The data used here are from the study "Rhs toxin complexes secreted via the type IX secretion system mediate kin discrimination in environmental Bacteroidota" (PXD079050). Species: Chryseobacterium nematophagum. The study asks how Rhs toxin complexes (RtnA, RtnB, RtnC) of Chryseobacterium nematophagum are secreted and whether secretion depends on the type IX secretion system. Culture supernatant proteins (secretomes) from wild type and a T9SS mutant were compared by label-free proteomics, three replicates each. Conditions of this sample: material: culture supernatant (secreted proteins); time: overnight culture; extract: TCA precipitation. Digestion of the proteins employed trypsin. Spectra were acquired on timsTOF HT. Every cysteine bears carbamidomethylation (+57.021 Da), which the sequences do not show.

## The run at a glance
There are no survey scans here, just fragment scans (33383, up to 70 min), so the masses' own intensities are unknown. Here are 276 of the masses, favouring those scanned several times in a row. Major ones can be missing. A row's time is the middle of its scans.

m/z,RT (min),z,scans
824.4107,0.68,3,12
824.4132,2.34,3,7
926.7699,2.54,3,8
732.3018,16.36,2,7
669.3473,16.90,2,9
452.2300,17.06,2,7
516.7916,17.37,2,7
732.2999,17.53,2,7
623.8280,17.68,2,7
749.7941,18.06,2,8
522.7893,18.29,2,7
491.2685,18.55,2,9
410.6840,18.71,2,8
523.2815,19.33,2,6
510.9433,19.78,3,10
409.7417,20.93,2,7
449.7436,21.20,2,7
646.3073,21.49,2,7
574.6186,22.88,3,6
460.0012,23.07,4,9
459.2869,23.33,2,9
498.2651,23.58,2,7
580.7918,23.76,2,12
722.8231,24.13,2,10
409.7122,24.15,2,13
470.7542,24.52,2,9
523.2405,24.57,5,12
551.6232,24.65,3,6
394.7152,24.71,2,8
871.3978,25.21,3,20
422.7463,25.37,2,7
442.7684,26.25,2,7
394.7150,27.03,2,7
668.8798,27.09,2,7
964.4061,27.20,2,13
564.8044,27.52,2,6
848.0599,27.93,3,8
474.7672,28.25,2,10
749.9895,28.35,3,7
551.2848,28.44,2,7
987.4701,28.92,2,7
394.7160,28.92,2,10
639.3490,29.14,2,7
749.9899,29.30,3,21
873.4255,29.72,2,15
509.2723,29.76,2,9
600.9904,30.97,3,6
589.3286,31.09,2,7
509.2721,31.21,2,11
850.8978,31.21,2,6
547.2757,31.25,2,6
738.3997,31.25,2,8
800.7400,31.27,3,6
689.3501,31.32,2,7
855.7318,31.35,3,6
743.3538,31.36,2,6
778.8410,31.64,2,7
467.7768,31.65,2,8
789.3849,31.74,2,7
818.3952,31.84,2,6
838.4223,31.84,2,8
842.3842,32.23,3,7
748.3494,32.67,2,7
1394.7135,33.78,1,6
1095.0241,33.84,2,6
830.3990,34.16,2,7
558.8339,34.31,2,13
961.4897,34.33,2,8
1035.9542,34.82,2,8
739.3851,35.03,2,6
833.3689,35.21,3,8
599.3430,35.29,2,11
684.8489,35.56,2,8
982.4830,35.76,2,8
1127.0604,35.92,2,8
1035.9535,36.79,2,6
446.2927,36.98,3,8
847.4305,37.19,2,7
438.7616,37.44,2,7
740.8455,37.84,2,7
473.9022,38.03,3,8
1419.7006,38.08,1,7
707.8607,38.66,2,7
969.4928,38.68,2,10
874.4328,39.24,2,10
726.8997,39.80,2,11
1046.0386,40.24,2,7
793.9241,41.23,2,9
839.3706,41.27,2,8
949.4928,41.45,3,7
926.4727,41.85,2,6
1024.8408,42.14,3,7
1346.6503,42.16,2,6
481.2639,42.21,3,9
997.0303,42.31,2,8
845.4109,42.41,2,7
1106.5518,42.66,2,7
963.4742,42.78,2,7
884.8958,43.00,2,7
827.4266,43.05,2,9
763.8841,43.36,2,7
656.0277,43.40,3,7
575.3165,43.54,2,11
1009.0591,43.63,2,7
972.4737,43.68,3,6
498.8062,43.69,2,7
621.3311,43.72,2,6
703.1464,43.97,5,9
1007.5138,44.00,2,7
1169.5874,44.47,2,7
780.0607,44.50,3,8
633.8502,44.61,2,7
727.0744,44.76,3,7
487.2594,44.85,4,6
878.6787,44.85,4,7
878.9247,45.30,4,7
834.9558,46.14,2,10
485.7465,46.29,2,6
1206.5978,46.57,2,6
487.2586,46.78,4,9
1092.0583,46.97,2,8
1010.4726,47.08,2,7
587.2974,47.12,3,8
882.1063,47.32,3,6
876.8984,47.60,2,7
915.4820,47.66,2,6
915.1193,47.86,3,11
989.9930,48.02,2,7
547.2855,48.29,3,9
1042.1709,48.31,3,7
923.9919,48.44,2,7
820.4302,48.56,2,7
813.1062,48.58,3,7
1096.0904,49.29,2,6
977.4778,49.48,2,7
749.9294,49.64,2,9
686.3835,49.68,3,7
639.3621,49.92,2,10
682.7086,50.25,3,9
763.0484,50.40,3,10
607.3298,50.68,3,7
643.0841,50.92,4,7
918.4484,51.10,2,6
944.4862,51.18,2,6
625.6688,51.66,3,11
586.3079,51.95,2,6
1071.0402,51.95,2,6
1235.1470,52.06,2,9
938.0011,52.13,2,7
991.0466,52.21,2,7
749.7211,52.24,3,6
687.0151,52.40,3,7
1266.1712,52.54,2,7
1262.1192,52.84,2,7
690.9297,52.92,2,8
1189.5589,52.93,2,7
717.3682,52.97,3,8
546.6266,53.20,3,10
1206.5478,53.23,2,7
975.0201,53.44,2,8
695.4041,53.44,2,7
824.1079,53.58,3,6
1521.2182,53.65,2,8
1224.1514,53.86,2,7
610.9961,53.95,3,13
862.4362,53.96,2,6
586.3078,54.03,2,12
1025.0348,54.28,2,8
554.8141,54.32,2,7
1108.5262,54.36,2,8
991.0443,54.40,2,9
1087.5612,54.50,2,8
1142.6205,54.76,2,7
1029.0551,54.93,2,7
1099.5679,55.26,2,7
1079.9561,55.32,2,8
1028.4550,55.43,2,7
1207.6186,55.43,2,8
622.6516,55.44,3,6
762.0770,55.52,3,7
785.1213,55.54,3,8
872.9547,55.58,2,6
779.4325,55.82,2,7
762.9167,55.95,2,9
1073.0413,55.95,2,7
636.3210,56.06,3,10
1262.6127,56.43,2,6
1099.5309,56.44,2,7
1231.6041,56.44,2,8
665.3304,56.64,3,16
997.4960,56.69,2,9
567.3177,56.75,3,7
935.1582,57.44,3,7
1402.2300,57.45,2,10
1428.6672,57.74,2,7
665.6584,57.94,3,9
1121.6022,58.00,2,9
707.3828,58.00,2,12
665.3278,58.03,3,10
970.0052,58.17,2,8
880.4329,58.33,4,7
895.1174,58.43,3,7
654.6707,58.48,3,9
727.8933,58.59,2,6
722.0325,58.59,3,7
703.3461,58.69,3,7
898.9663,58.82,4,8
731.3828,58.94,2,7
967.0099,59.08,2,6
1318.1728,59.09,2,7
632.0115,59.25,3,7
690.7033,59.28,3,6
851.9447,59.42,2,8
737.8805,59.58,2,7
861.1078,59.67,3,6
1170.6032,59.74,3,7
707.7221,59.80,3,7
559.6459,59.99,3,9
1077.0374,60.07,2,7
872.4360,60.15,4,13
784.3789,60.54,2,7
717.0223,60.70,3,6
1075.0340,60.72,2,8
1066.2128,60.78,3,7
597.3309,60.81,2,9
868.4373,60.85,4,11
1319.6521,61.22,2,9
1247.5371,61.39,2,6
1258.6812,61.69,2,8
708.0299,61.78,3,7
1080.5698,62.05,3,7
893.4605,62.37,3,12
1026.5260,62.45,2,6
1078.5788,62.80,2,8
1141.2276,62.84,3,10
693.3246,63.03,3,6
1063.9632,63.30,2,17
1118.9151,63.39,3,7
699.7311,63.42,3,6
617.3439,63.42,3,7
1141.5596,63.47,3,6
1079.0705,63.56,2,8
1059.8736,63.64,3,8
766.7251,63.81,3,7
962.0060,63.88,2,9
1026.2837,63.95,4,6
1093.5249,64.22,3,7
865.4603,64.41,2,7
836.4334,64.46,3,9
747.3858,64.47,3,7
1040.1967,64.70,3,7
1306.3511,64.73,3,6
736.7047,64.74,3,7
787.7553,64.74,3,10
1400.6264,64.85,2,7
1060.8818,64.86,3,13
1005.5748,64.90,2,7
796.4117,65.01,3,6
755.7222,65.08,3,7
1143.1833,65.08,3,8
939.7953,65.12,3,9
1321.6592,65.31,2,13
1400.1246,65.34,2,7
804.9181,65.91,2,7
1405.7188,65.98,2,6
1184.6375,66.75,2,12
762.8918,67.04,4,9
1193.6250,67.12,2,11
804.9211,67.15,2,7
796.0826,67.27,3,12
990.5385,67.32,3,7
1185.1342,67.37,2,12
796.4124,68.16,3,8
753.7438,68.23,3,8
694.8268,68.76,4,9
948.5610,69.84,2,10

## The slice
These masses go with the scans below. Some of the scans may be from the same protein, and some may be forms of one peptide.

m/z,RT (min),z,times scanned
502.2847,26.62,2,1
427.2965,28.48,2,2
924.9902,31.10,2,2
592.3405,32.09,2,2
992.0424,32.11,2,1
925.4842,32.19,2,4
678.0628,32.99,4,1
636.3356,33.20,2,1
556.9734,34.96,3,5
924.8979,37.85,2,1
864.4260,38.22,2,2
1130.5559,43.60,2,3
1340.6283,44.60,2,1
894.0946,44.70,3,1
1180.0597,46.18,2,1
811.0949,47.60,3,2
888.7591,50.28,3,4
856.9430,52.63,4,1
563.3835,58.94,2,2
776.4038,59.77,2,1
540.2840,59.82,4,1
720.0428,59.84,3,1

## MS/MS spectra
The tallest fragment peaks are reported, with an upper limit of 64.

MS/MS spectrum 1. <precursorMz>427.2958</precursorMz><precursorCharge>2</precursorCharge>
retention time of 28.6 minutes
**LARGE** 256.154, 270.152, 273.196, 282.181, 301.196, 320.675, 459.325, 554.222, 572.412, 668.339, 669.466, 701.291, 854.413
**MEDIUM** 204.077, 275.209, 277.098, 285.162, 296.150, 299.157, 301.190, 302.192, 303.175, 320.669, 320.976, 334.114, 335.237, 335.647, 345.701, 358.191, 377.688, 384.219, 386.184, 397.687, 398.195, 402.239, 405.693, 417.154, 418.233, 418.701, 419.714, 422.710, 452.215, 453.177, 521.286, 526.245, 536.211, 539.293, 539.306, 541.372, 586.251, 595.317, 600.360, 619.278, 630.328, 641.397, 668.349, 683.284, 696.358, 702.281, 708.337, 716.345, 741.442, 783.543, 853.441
Leading candidate: ALPIALKK, strong, 95%
From: acetyl-CoA C-acetyltransferase (D1632_11825, A0A3M7L8M0)
Interpreted peaks: {"y2": 275.209, "b3": 282.181, "y6++": 335.237, "y4": 459.325, "y5": 572.412, "y6": 669.466}

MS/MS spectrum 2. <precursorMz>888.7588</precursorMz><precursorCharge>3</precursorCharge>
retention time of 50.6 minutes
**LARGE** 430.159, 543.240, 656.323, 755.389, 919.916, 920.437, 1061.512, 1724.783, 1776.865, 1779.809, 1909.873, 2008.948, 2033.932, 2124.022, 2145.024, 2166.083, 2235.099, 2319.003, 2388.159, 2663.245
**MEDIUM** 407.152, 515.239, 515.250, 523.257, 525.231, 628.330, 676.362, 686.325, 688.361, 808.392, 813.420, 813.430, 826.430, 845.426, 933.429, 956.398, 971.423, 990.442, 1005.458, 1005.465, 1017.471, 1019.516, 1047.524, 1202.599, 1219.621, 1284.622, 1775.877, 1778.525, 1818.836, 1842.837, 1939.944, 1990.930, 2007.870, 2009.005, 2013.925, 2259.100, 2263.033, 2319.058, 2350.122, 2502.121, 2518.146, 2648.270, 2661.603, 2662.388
Leading candidate: AGDADIIVAGGMENMSLVPHYYNAR, very strong, 99%
From: acetyl-CoA C-acetyltransferase (D1632_11825, A0A3M7L8M0)
Interpreted peaks: {"b5": 430.159, "y4": 523.257, "b6-H2O": 525.231, "b6": 543.240, "a7": 628.330, "b7": 656.323, "y5": 686.325, "b8": 755.389, "b9": 826.430, "y16++": 919.916, "y7": 920.437, "y19++": 1061.512, "y10-NH3": 1202.599, "y10": 1219.621, "y14": 1724.783, "y17": 1909.873, "y18-H2O": 1990.930, "y18": 2008.948, "y20": 2235.099, "y21": 2350.122}

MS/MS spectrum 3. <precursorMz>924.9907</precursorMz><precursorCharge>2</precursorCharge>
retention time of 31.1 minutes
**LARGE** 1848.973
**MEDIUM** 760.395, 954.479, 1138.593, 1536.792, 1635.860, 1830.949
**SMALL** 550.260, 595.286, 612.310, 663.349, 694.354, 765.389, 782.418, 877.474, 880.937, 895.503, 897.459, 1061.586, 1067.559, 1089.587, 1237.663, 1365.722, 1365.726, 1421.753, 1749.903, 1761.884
Leading candidate: VNVNGGAVALGHPLGSSGSR, very strong, 99%
From: acetyl-CoA C-acetyltransferase (D1632_11825, A0A3M7L8M0)
Interpreted peaks: {"y6": 550.260, "b7-NH3": 595.286, "b7": 612.310, "y7": 663.349, "b8-NH3": 694.354, "y8": 760.395, "b9-NH3": 765.389, "b9": 782.418, "b10": 895.503, "y9": 897.459, "y10": 954.479, "a12": 1061.586, "y11": 1067.559, "b12": 1089.587, "y12": 1138.593, "y13": 1237.663, "y15": 1365.722, "y17": 1536.792, "y18": 1635.860, "y19": 1749.903, "parent": 1848.973}

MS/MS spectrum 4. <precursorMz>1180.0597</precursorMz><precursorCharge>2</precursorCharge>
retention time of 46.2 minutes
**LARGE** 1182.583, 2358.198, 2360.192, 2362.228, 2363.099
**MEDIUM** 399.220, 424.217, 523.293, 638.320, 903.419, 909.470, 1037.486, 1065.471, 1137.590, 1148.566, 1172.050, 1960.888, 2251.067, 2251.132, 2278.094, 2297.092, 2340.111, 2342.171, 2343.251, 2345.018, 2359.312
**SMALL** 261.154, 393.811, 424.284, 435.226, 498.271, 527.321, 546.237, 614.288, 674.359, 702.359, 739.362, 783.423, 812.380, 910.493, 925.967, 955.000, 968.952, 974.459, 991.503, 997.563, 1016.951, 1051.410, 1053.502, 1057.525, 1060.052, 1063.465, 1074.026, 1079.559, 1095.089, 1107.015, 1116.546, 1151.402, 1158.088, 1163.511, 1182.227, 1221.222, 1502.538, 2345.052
Leading candidate: LGDIKM(+15.99)NDGMMLDGLTDVYNK, strong, 90%
From: acetyl-CoA C-acetyltransferase (D1632_11825, A0A3M7L8M0)
Interpreted peaks: {"y2": 261.154, "b4": 399.220, "y3": 424.217, "y4": 523.293, "b5": 527.321, "b10++": 546.237, "y5": 638.320, "b6": 674.359, "y6": 739.362, "b8": 903.419, "y8": 909.470, "y18++": 1037.486, "b20++": 1107.015, "y10": 1137.590, "y17": 1960.888}

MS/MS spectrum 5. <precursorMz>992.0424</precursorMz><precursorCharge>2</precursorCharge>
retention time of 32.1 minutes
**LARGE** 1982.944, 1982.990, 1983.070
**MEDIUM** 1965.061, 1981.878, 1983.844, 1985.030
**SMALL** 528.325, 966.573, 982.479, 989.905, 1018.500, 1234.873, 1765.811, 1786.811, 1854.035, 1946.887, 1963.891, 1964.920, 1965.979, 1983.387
Leading candidate: EGKFNNEVVPVEIPQRK, weak, 60%
From: acetyl-CoA C-acetyltransferase (D1632_11825, A0A3M7L8M0), if the peptide is right
Interpreted peaks: {"y4": 528.325, "y8": 966.573, "y16": 1854.035, "parent": 1983.070}

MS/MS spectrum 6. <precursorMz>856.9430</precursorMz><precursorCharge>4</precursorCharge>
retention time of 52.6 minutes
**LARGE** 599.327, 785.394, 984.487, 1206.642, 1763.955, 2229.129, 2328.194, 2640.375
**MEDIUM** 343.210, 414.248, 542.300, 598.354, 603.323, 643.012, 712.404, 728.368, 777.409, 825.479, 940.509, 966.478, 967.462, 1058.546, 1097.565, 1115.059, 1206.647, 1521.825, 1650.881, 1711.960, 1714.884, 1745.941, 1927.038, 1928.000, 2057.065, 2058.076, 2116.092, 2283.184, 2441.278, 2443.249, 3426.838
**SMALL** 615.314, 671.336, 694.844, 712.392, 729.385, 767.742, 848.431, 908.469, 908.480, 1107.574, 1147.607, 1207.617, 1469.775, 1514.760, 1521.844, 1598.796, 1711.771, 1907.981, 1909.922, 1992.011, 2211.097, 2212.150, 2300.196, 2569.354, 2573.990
Leading candidate: GALDKINLDPKEVQEIYMGNVLQAGEGQAPAR, very strong, 99%
From: acetyl-CoA C-acetyltransferase (D1632_11825, A0A3M7L8M0)
Interpreted peaks: {"y3": 343.210, "y4": 414.248, "y5": 542.300, "b6": 598.354, "y6": 599.327, "b17+++": 643.012, "b7": 712.404, "y7": 728.368, "y8": 785.394, "b8": 825.479, "b9": 940.509, "y10-H2O": 966.478, "y10-NH3": 967.462, "y10": 984.487, "y11": 1097.565, "b20++": 1115.059, "b14": 1521.825, "b15": 1650.881, "b16-H2O": 1745.941, "b16": 1763.955, "b17": 1927.038, "b18": 2058.076, "b20-H2O": 2211.097, "b20": 2229.129, "a21": 2300.196, "b21": 2328.194, "b22": 2441.278, "b23": 2569.354, "b24": 2640.375}

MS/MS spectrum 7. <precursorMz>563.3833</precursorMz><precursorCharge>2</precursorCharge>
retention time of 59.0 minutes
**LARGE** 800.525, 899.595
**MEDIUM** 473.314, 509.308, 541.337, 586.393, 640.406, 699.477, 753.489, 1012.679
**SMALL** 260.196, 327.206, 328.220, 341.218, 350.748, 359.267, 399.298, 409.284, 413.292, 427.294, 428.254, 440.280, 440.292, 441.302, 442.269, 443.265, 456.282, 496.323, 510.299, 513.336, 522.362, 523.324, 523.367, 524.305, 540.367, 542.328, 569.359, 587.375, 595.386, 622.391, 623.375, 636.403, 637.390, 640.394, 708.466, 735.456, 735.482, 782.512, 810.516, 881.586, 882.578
Leading candidate: IIVTLLNVLK, very strong, 99%
From: acetyl-CoA C-acetyltransferase (D1632_11825, A0A3M7L8M0)
Interpreted peaks: {"y2": 260.196, "LNV internal": 327.206, "LLN internal": 341.218, "y3": 359.267, "a4": 399.298, "b4-H2O": 409.284, "b4": 427.294, "y8-H2O++": 441.302, "TLLN internal": 442.269, "y4-NH3": 456.282, "y4": 473.314, "b5-H2O": 522.362, "y5-NH3": 569.359, "y5": 586.393, "y6": 699.477, "y7-H2O": 782.512, "y7": 800.525, "y8-H2O": 881.586, "y8-NH3": 882.578, "y8": 899.595, "y9": 1012.679}

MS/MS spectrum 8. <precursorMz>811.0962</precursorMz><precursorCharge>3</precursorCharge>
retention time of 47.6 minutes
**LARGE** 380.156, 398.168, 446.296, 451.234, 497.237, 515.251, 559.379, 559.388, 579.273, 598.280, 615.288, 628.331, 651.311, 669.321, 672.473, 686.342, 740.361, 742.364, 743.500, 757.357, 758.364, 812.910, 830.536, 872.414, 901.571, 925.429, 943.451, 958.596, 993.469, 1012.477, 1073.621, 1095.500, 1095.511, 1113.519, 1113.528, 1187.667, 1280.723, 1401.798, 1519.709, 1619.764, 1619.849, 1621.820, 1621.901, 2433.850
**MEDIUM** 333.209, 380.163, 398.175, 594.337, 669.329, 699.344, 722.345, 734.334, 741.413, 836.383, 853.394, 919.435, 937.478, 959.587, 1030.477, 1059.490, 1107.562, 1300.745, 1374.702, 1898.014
Leading candidate: EQGTVTAANASTLNDGASALILVSK, very strong, 99%
From: acetyl-CoA C-acetyltransferase (D1632_11825, A0A3M7L8M0)
Interpreted peaks: {"y3": 333.209, "b4-H2O": 398.168, "y4": 446.296, "b5-H2O": 497.237, "b5": 515.251, "y5": 559.379, "y12++": 594.337, "b6-H2O": 598.280, "b7-H2O": 669.321, "y6": 672.473, "b8-H2O": 740.361, "y7": 743.500, "b8": 758.364, "y8": 830.536, "b9": 872.414, "y9": 901.571, "b10-H2O": 925.429, "b10": 943.451, "y10": 958.596, "b11-H2O": 1012.477, "b11": 1030.477, "y11": 1073.621, "b12-H2O": 1113.519, "y12": 1187.667, "y13": 1300.745, "y14": 1401.798}

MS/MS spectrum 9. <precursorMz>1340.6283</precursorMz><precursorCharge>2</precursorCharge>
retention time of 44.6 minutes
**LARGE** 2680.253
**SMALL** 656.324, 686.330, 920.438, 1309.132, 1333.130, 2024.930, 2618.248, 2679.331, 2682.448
Leading candidate: AGDADIIVAGGMENM(+15.99)SLVPHYYNAR, very weak, 30% / AGDADIIVAGGM(+15.99)ENMSLVPHYYNAR, very weak, 30%
Same sequence; the site is what is uncertain.
From: acetyl-CoA C-acetyltransferase (D1632_11825, A0A3M7L8M0), if the peptide is right
Interpreted peaks under the best match: {"b7": 656.324, "y5": 686.330, "y7": 920.438, "y18": 2024.930, "parent": 2680.253}

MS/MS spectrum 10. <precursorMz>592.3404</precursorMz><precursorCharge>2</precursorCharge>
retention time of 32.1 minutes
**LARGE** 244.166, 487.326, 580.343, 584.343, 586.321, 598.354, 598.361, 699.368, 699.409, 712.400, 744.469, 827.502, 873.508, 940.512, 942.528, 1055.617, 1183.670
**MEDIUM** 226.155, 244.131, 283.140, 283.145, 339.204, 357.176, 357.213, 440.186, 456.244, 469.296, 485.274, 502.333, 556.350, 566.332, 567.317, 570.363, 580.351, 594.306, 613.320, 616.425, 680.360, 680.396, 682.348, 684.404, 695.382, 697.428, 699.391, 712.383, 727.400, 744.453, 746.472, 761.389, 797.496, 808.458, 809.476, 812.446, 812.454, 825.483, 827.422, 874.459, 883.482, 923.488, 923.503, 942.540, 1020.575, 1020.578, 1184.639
Compared with scan 6, the neutral mass is about 2241.08 Da lighter. The peaks in common include scan 6's b6, b7, b8 and b9.
Leading candidate: GALDKINLDPK, very strong, 99%
From: acetyl-CoA C-acetyltransferase (D1632_11825, A0A3M7L8M0)
Interpreted peaks: {"y2-H2O": 226.155, "y2": 244.166, "b4": 357.176, "LDK internal": 357.213, "INLD internal": 456.244, "b5": 485.274, "a6": 570.363, "b6-H2O": 580.343, "y5": 586.321, "b6": 598.354, "a7": 684.404, "b7-NH3": 695.382, "y6": 699.409, "b7": 712.400, "b8-NH3": 808.458, "b8": 825.483, "y7": 827.502, "b9-NH3": 923.488, "b9": 940.512, "y8": 942.528, "y9": 1055.617, "parent": 1183.670}

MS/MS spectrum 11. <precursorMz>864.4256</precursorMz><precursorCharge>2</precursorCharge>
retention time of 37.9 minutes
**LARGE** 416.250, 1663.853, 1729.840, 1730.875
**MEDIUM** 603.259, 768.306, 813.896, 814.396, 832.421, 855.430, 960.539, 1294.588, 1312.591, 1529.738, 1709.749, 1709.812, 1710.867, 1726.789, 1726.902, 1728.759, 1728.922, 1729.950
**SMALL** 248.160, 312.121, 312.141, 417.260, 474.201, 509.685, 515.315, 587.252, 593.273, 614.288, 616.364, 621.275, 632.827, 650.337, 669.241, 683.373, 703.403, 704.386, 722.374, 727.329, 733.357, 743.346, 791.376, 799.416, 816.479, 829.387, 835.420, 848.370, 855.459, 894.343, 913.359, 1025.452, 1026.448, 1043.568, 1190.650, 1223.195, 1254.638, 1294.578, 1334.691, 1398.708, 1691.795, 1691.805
Leading candidate: TPMGSFM(+15.99)GSLSTVPATK, very strong, 99%
From: acetyl-CoA C-acetyltransferase (D1632_11825, A0A3M7L8M0)
Interpreted peaks: {"y2": 248.160, "b3-H2O": 312.141, "y4": 416.250, "b5": 474.201, "y5": 515.315, "a6": 593.273, "b6-H2O": 603.259, "y6": 616.364, "b6": 621.275, "y7": 703.403, "b7": 768.306, "y16++": 813.896, "y16++ isotope": 814.396, "y8": 816.479, "parent-CH4SO++": 832.421, "parent-H2O++": 855.430, "b9-H2O": 894.343, "y10": 960.539, "b10": 1025.452, "y11-CH4SO": 1043.568, "y12": 1254.638, "b13-H2O": 1294.578, "b13": 1312.591, "y14-CH4SO": 1334.691, "y14": 1398.708, "y15": 1529.738}

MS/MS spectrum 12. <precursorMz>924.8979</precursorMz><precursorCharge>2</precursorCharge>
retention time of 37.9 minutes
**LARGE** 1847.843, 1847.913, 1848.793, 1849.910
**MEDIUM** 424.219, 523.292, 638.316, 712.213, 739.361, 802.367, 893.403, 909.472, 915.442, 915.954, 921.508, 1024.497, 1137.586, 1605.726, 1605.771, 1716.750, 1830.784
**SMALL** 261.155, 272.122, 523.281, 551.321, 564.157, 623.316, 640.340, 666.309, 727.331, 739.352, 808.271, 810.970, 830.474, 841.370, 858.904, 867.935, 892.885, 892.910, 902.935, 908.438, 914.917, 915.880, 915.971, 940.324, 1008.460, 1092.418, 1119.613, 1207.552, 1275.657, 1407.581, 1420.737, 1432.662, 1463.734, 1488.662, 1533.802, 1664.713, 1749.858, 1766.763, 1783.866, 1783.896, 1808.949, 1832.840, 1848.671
Compared with scan 4, this peptide measures about 510.32 Da lighter. Shared peaks include scan 4's y2, y3, y4, y5, y6, y8 and y10.
Leading candidate: MNDGM(+15.99)M(+15.99)LDGLTDVYNK, moderate, 80% / M(+15.99)NDGMM(+15.99)LDGLTDVYNK, very weak, 10% / M(+15.99)NDGM(+15.99)MLDGLTDVYNK, very weak, 5%
Same sequence; the site is what is uncertain.
From: acetyl-CoA C-acetyltransferase (D1632_11825, A0A3M7L8M0)
Interpreted peaks under the best match: {"y2": 261.155, "y3": 424.219, "y4": 523.292, "y5": 638.316, "b6": 712.213, "y6": 739.361, "y14++": 802.367, "b7-NH3": 808.271, "y8": 909.472, "parent-H2O++": 915.880, "b8": 940.324, "y9": 1024.497, "b10-H2O": 1092.418, "y10": 1137.586, "b13-H2O": 1407.581, "y13": 1488.662, "parent": 1848.793}

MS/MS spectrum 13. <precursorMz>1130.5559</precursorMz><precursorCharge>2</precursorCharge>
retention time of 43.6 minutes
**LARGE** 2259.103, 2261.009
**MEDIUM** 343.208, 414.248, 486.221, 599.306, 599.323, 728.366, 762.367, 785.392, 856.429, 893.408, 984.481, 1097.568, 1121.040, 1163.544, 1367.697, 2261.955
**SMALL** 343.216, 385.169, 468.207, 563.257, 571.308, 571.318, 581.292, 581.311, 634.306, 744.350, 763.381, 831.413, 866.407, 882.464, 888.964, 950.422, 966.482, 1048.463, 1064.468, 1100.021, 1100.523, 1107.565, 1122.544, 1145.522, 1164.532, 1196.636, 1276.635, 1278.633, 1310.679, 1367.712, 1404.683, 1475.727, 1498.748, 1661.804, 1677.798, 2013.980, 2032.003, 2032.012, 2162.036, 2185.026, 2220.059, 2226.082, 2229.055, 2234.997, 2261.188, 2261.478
Against scan 6, this peptide measures about 1164.65 Da lighter. Shared peaks include that scan's y3, y4, y6, y7, y8, y10 and y11. Moved by the same mass: that scan's b16 to 599.306 (b5 here), b20 to 1064.468 (b9 here), b21 to 1163.544 (b10 here), b22 to 1276.635 (b11 here), b23 to 1404.683 (b12 here).
Leading candidate: EVQEIYMGNVLQAGEGQAPAR, very strong, 99%
From: acetyl-CoA C-acetyltransferase (D1632_11825, A0A3M7L8M0)
Interpreted peaks: {"y3": 343.208, "y4": 414.248, "b4-H2O": 468.207, "b4": 486.221, "a5": 571.308, "b5-H2O": 581.292, "b5": 599.306, "y6": 599.323, "y7": 728.366, "b6-H2O": 744.350, "b6": 762.367, "y8": 785.392, "y16++": 831.413, "y9": 856.429, "b7": 893.408, "b8": 950.422, "y10-H2O": 966.482, "y10": 984.481, "b9": 1064.468, "y11": 1097.568, "b10-H2O": 1145.522, "b10": 1163.544, "y12": 1196.636, "b11": 1276.635, "y13": 1310.679, "y14": 1367.697, "b12": 1404.683, "b13": 1475.727, "y15": 1498.748, "b15": 1661.804, "y19-H2O": 2013.980, "y19": 2032.003}

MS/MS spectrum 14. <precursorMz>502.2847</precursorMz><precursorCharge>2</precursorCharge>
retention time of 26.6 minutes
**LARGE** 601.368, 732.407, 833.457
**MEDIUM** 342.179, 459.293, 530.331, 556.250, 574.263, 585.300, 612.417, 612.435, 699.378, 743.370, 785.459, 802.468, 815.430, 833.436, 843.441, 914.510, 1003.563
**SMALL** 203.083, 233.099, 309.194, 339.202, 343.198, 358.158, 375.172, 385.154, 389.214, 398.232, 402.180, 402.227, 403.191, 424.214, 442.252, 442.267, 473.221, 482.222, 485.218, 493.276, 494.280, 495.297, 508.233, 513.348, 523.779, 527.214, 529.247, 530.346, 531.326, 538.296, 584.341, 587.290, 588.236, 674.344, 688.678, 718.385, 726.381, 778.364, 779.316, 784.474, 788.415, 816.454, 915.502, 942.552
Leading candidate: AVTMAAQAIK, very strong, 99%
From: acetyl-CoA C-acetyltransferase (D1632_11825, A0A3M7L8M0)
Interpreted peaks: {"MA internal": 203.083, "AAQA internal": 342.179, "TMAA internal": 375.172, "MAAQ internal": 402.180, "y4-NH3": 442.267, "y4": 459.293, "parent-H2O++": 493.276, "y5": 530.331, "y6-NH3": 584.341, "y6": 601.368, "y7": 732.407, "y8": 833.457, "y9-H2O": 914.510, "y9-NH3": 915.502, "parent": 1003.563}

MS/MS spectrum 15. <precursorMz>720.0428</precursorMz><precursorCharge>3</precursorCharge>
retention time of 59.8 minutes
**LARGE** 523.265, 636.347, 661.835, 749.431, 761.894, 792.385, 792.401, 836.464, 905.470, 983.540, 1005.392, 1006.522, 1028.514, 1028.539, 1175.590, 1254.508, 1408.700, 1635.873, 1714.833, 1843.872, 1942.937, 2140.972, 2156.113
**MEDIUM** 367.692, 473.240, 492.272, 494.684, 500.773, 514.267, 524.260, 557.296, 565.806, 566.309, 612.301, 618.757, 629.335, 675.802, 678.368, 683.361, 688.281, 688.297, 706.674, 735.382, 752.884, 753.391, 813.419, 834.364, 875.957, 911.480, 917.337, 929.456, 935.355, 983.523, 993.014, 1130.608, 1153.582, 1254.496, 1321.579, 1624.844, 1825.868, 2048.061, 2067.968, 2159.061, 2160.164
Leading candidate: KKEEELGDVFFSLINYAR, strong, 90%
From: Nucleoside triphosphate pyrophosphohydrolase (D1632_05185, A0A3M7LE23)
Interpreted peaks: {"y8++": 492.272, "y4": 523.265, "y9-NH3++": 557.296, "y9++": 565.806, "y9++ isotope": 566.309, "y5": 636.347, "b11++": 661.835, "y6": 749.431, "b13-H2O++": 752.884, "b13-NH3++": 753.391, "b13++": 761.894, "y14-H2O++": 813.419, "y7": 836.464, "b8": 929.456, "y8": 983.523, "y17-H2O++": 1006.522, "b9": 1028.514, "y9": 1130.608, "b10": 1175.590, "b14": 1635.873}

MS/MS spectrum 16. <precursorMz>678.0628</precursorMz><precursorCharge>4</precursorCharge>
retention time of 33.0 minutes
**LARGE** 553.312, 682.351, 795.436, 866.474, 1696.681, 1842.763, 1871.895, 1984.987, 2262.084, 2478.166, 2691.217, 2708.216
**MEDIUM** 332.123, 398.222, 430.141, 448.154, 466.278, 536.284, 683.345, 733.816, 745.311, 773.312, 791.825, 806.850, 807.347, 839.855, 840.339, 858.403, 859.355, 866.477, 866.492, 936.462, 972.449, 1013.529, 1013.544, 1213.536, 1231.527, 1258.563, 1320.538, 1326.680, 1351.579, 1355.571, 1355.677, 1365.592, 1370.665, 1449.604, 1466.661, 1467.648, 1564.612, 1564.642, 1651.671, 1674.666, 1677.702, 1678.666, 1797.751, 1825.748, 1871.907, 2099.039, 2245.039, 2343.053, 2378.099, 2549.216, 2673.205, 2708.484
Leading candidate: CATDYNISREEQDNFAIESYKR, very strong, 99%
From: acetyl-CoA C-acetyltransferase (D1632_11825, A0A3M7L8M0)
Interpreted peaks: {"y6++": 398.222, "b4-H2O": 430.141, "b4": 448.154, "y3": 466.278, "y4-NH3": 536.284, "y4": 553.312, "y5": 682.351, "b13++": 791.825, "y6": 795.436, "b14-H2O++": 839.855, "b14-NH3++": 840.339, "y7": 866.474, "y15++": 936.462, "y8": 1013.544, "y11": 1370.665, "b12-H2O": 1449.604, "b13-H2O": 1564.642, "b14-H2O": 1678.666, "b14": 1696.681, "b15-H2O": 1825.748, "y15": 1871.895, "y16": 1984.987, "y17": 2099.039, "y18-NH3": 2245.039, "y18": 2262.084, "y20": 2478.166, "y21": 2549.216}

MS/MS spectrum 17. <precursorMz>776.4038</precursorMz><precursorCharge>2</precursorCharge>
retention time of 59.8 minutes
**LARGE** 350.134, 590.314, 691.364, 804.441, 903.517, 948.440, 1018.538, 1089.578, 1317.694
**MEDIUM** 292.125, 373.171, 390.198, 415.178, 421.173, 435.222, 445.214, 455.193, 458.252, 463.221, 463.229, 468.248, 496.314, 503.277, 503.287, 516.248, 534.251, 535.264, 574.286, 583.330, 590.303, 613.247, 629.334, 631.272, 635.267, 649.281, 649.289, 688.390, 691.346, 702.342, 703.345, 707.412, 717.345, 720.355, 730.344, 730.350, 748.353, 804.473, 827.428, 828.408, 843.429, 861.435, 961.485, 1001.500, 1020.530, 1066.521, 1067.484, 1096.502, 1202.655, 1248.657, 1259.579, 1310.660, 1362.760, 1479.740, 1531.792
Leading candidate: SFDIADVITSLNEK, very strong, 99%
From: Nucleoside triphosphate pyrophosphohydrolase (D1632_05185, A0A3M7LE23)
Interpreted peaks: {"b3": 350.134, "y3-NH3": 373.171, "y3": 390.198, "a4": 435.222, "b4-H2O": 445.214, "b4": 463.221, "y4": 503.287, "b5-H2O": 516.248, "b5": 534.251, "y5": 590.314, "b6-H2O": 631.272, "b6": 649.281, "y6": 691.364, "a7": 720.355, "b7-H2O": 730.344, "b7": 748.353, "y7": 804.441, "b8-H2O": 843.429, "b8": 861.435, "y8": 903.517, "y9-NH3": 1001.500, "y9": 1018.538, "y10": 1089.578, "y11": 1202.655, "y12": 1317.694}

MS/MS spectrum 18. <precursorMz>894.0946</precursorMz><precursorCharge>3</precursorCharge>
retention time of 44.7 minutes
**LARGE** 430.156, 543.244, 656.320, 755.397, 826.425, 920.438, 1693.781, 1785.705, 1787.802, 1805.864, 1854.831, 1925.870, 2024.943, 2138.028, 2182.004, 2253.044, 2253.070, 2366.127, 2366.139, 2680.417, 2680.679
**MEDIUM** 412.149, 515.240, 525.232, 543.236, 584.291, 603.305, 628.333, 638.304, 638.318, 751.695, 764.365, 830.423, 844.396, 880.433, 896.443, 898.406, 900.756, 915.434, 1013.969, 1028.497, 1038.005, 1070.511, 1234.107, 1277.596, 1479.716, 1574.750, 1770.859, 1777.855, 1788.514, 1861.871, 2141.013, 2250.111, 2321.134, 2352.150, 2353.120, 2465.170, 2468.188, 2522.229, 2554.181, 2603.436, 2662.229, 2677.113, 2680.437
Against scan 2, the neutral mass is about 16.01 Da heavier. The peaks in common include scan 2's b5, b6, b7, b8, b9 and y7. Moved by the same mass: that scan's y17 to 1925.870, y18 to 2024.943, y21 to 2366.127.
Leading candidate: AGDADIIVAGGMENM(+15.99)SLVPHYYNAR, weak, 60% / AGDADIIVAGGM(+15.99)ENMSLVPHYYNAR, very weak, 25%
Same sequence; the site is what is uncertain.
From: acetyl-CoA C-acetyltransferase (D1632_11825, A0A3M7L8M0)
Interpreted peaks under the best match: {"b5-H2O": 412.149, "b5": 430.156, "b6-H2O": 525.232, "b6": 543.244, "a7": 628.333, "b7-H2O": 638.318, "b7": 656.320, "b8": 755.397, "b9": 826.425, "y7": 920.438, "b21-H2O++": 1070.511, "y16": 1854.831, "y17-CH4SO": 1861.871, "y17": 1925.870, "y18": 2024.943, "y19": 2138.028, "y21": 2366.127}

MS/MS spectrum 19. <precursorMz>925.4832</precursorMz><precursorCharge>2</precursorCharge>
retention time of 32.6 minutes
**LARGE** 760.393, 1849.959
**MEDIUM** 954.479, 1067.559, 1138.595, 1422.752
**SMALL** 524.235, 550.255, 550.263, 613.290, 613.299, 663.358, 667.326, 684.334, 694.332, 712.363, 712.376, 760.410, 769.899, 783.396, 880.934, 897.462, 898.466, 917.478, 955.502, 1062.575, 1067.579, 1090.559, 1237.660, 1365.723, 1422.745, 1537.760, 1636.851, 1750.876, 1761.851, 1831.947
Compared with scan 3, this peptide measures about 0.99 Da heavier. Shared peaks include scan 3's y6, y8, y9, y10, y11, y12, y13 and y15. Shifted by that mass: scan 3's b7 to 613.290, b9 to 783.396, b12 to 1090.559, y17 to 1537.760, y18 to 1636.851.
Leading candidate: VNVN(+0.98)GGAVALGHPLGSSGSR, very strong, 98%
From: acetyl-CoA C-acetyltransferase (D1632_11825, A0A3M7L8M0)
Interpreted peaks: {"y6": 550.255, "b7": 613.290, "b8": 712.363, "y8": 760.393, "b9": 783.396, "y9": 897.462, "y9 isotope": 898.466, "y10": 954.479, "y11": 1067.559, "b12": 1090.559, "y12": 1138.595, "y13": 1237.660, "y15": 1365.723, "y16": 1422.745, "y17": 1537.760, "y18": 1636.851, "y19": 1750.876, "parent": 1849.959}

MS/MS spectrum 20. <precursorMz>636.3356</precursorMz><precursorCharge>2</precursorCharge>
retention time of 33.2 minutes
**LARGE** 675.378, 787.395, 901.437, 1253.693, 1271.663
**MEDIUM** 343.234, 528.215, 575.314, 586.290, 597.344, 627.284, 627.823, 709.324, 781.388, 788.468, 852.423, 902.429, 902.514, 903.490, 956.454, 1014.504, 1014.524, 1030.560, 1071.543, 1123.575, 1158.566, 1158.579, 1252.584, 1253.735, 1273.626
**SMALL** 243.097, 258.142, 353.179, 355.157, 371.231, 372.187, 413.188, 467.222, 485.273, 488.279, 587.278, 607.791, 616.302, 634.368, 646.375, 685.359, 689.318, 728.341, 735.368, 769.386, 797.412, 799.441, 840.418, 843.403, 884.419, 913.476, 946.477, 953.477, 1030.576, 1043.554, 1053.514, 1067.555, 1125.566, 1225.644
Leading candidate: ISGINPDSALER, very strong, 99%
From: Nucleoside triphosphate pyrophosphohydrolase (D1632_05185, A0A3M7LE23)
Interpreted peaks: {"b3": 258.142, "a4": 343.234, "b4": 371.231, "SGIN internal": 372.187, "b5": 485.273, "y4": 488.279, "y5": 575.314, "parent-NH3++": 627.823, "y7-H2O": 769.386, "y7": 787.395, "y8-NH3": 884.419, "y8": 901.437, "y9": 1014.524, "y10-H2O": 1053.514, "y10": 1071.543, "y11": 1158.579, "parent": 1271.663}

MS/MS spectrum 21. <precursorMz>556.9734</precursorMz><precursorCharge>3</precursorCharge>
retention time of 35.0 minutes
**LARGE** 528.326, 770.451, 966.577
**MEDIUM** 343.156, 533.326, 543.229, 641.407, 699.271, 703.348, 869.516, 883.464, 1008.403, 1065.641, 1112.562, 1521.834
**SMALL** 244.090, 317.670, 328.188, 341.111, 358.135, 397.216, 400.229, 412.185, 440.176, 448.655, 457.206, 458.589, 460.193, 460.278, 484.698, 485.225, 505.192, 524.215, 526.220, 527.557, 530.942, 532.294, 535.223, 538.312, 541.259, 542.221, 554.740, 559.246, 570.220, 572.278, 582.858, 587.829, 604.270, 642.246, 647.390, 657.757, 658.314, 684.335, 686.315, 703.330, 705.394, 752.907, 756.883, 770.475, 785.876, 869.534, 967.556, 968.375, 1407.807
Leading candidate: FNNEVVPVEIPQRK, very strong, 99%
From: acetyl-CoA C-acetyltransferase (D1632_11825, A0A3M7L8M0)
Interpreted peaks: {"EVV internal": 328.188, "NNE internal": 358.135, "NNEV internal": 457.206, "y4": 528.326, "y9++": 533.326, "y10++": 582.858, "b5": 604.270, "y5": 641.407, "y11++": 647.390, "b6-NH3": 686.315, "b6": 703.348, "b13-H2O++": 752.907, "y6": 770.451, "y7": 869.516, "y8": 966.577, "y9": 1065.641, "y12": 1407.807, "y13": 1521.834}

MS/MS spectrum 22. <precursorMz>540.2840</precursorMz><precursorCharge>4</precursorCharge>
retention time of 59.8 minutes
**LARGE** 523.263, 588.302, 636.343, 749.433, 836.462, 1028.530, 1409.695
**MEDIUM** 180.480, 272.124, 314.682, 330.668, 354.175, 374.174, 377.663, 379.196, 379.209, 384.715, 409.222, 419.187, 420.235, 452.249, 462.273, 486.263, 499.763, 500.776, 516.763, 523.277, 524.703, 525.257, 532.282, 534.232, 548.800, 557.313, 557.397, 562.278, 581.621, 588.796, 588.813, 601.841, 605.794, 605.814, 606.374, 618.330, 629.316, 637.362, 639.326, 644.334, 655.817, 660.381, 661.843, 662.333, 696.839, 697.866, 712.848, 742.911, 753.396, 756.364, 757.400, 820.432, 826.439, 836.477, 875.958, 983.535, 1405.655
Same neutral mass as scan 15, in a different charge state and at about the same time. Shared peaks include that scan's b9, b11++, y4, y5, y6, y7 and y8.
Leading candidate: KKEEELGDVFFSLINYAR, very strong, 99%
From: Nucleoside triphosphate pyrophosphohydrolase (D1632_05185, A0A3M7LE23)
Interpreted peaks: {"GDV internal": 272.124, "b6++": 379.209, "y3": 409.222, "y4": 523.263, "b10++": 588.302, "y5": 636.343, "b5": 644.334, "b11++": 661.843, "b12-NH3++": 696.839, "y6": 749.433, "b6": 757.400, "y7": 836.462, "y8": 983.535, "b9": 1028.530, "b12": 1409.695}

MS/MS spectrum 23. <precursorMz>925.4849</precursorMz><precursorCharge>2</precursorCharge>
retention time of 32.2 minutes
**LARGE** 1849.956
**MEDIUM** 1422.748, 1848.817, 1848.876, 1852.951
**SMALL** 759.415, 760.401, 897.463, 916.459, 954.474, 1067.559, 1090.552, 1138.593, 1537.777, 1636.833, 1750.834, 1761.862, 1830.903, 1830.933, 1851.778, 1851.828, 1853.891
Same precursor as scan 19 and at about the same time. The peaks in common include that scan's y8, y9, y10, y11, y12, y16, y17 and y18.
Leading candidate: VNVN(+0.98)GGAVALGHPLGSSGSR, strong, 90%
From: acetyl-CoA C-acetyltransferase (D1632_11825, A0A3M7L8M0)
Interpreted peaks: {"y8": 760.401, "y9": 897.463, "parent-H2O++": 916.459, "y10": 954.474, "y11": 1067.559, "b12": 1090.552, "y12": 1138.593, "y16": 1422.748, "y17": 1537.777, "y18": 1636.833, "parent": 1849.956}

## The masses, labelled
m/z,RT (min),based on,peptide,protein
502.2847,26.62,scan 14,AVTMAAQAIK,acetyl-CoA C-acetyltransferase (A0A3M7L8M0)
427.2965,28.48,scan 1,ALPIALKK,acetyl-CoA C-acetyltransferase (A0A3M7L8M0)
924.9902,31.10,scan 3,VNVNGGAVALGHPLGSSGSR,acetyl-CoA C-acetyltransferase (A0A3M7L8M0)
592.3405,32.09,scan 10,GALDKINLDPK,acetyl-CoA C-acetyltransferase (A0A3M7L8M0)
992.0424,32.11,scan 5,EGKFNNEVVPVEIPQRK (uncertain),"acetyl-CoA C-acetyltransferase (A0A3M7L8M0), if the peptide is right"
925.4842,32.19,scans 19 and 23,VNVN(+0.98)GGAVALGHPLGSSGSR,acetyl-CoA C-acetyltransferase (A0A3M7L8M0)
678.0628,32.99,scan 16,CATDYNISREEQDNFAIESYKR,acetyl-CoA C-acetyltransferase (A0A3M7L8M0)
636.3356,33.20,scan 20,ISGINPDSALER,Nucleoside triphosphate pyrophosphohydrolase (A0A3M7LE23)
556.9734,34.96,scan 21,FNNEVVPVEIPQRK,acetyl-CoA C-acetyltransferase (A0A3M7L8M0)
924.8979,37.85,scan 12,MNDGM(+15.99)M(+15.99)LDGLTDVYNK (site uncertain),acetyl-CoA C-acetyltransferase (A0A3M7L8M0)
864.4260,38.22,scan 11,TPMGSFM(+15.99)GSLSTVPATK,acetyl-CoA C-acetyltransferase (A0A3M7L8M0)
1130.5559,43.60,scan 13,EVQEIYMGNVLQAGEGQAPAR,acetyl-CoA C-acetyltransferase (A0A3M7L8M0)
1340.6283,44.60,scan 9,AGDADIIVAGGMENM(+15.99)SLVPHYYNAR (only a guess),"acetyl-CoA C-acetyltransferase (A0A3M7L8M0), if the peptide is right"
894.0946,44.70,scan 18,AGDADIIVAGGMENM(+15.99)SLVPHYYNAR (site uncertain),acetyl-CoA C-acetyltransferase (A0A3M7L8M0)
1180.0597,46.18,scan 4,LGDIKM(+15.99)NDGMMLDGLTDVYNK,acetyl-CoA C-acetyltransferase (A0A3M7L8M0)
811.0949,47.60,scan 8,EQGTVTAANASTLNDGASALILVSK,acetyl-CoA C-acetyltransferase (A0A3M7L8M0)
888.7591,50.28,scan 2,AGDADIIVAGGMENMSLVPHYYNAR,acetyl-CoA C-acetyltransferase (A0A3M7L8M0)
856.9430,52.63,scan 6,GALDKINLDPKEVQEIYMGNVLQAGEGQAPAR,acetyl-CoA C-acetyltransferase (A0A3M7L8M0)
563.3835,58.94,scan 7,IIVTLLNVLK,acetyl-CoA C-acetyltransferase (A0A3M7L8M0)
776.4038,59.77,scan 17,SFDIADVITSLNEK,Nucleoside triphosphate pyrophosphohydrolase (A0A3M7LE23)
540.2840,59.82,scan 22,KKEEELGDVFFSLINYAR,Nucleoside triphosphate pyrophosphohydrolase (A0A3M7LE23)
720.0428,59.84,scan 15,KKEEELGDVFFSLINYAR,Nucleoside triphosphate pyrophosphohydrolase (A0A3M7LE23)

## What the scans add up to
- Scans 1, 2, 3, 4, 6, 7, 8, 10, 11, 12, 13, 14, 16, 18, 19, 21 and 23: 14 peptides of acetyl-CoA C-acetyltransferase (D1632_11825, A0A3M7L8M0). These scans cover residues 12-28, 36-67, 94-128, 133-153, 163-184, 194-207, 237-261, 295-302 and 337-366 of its 392 residues. Scans 5 and 9 may belong here too.
- Scans 15, 17, 20 and 22: 3 peptides of Nucleoside triphosphate pyrophosphohydrolase (D1632_05185, A0A3M7LE23). These scans cover residues 82-95 and 184-213 of its 255 residues.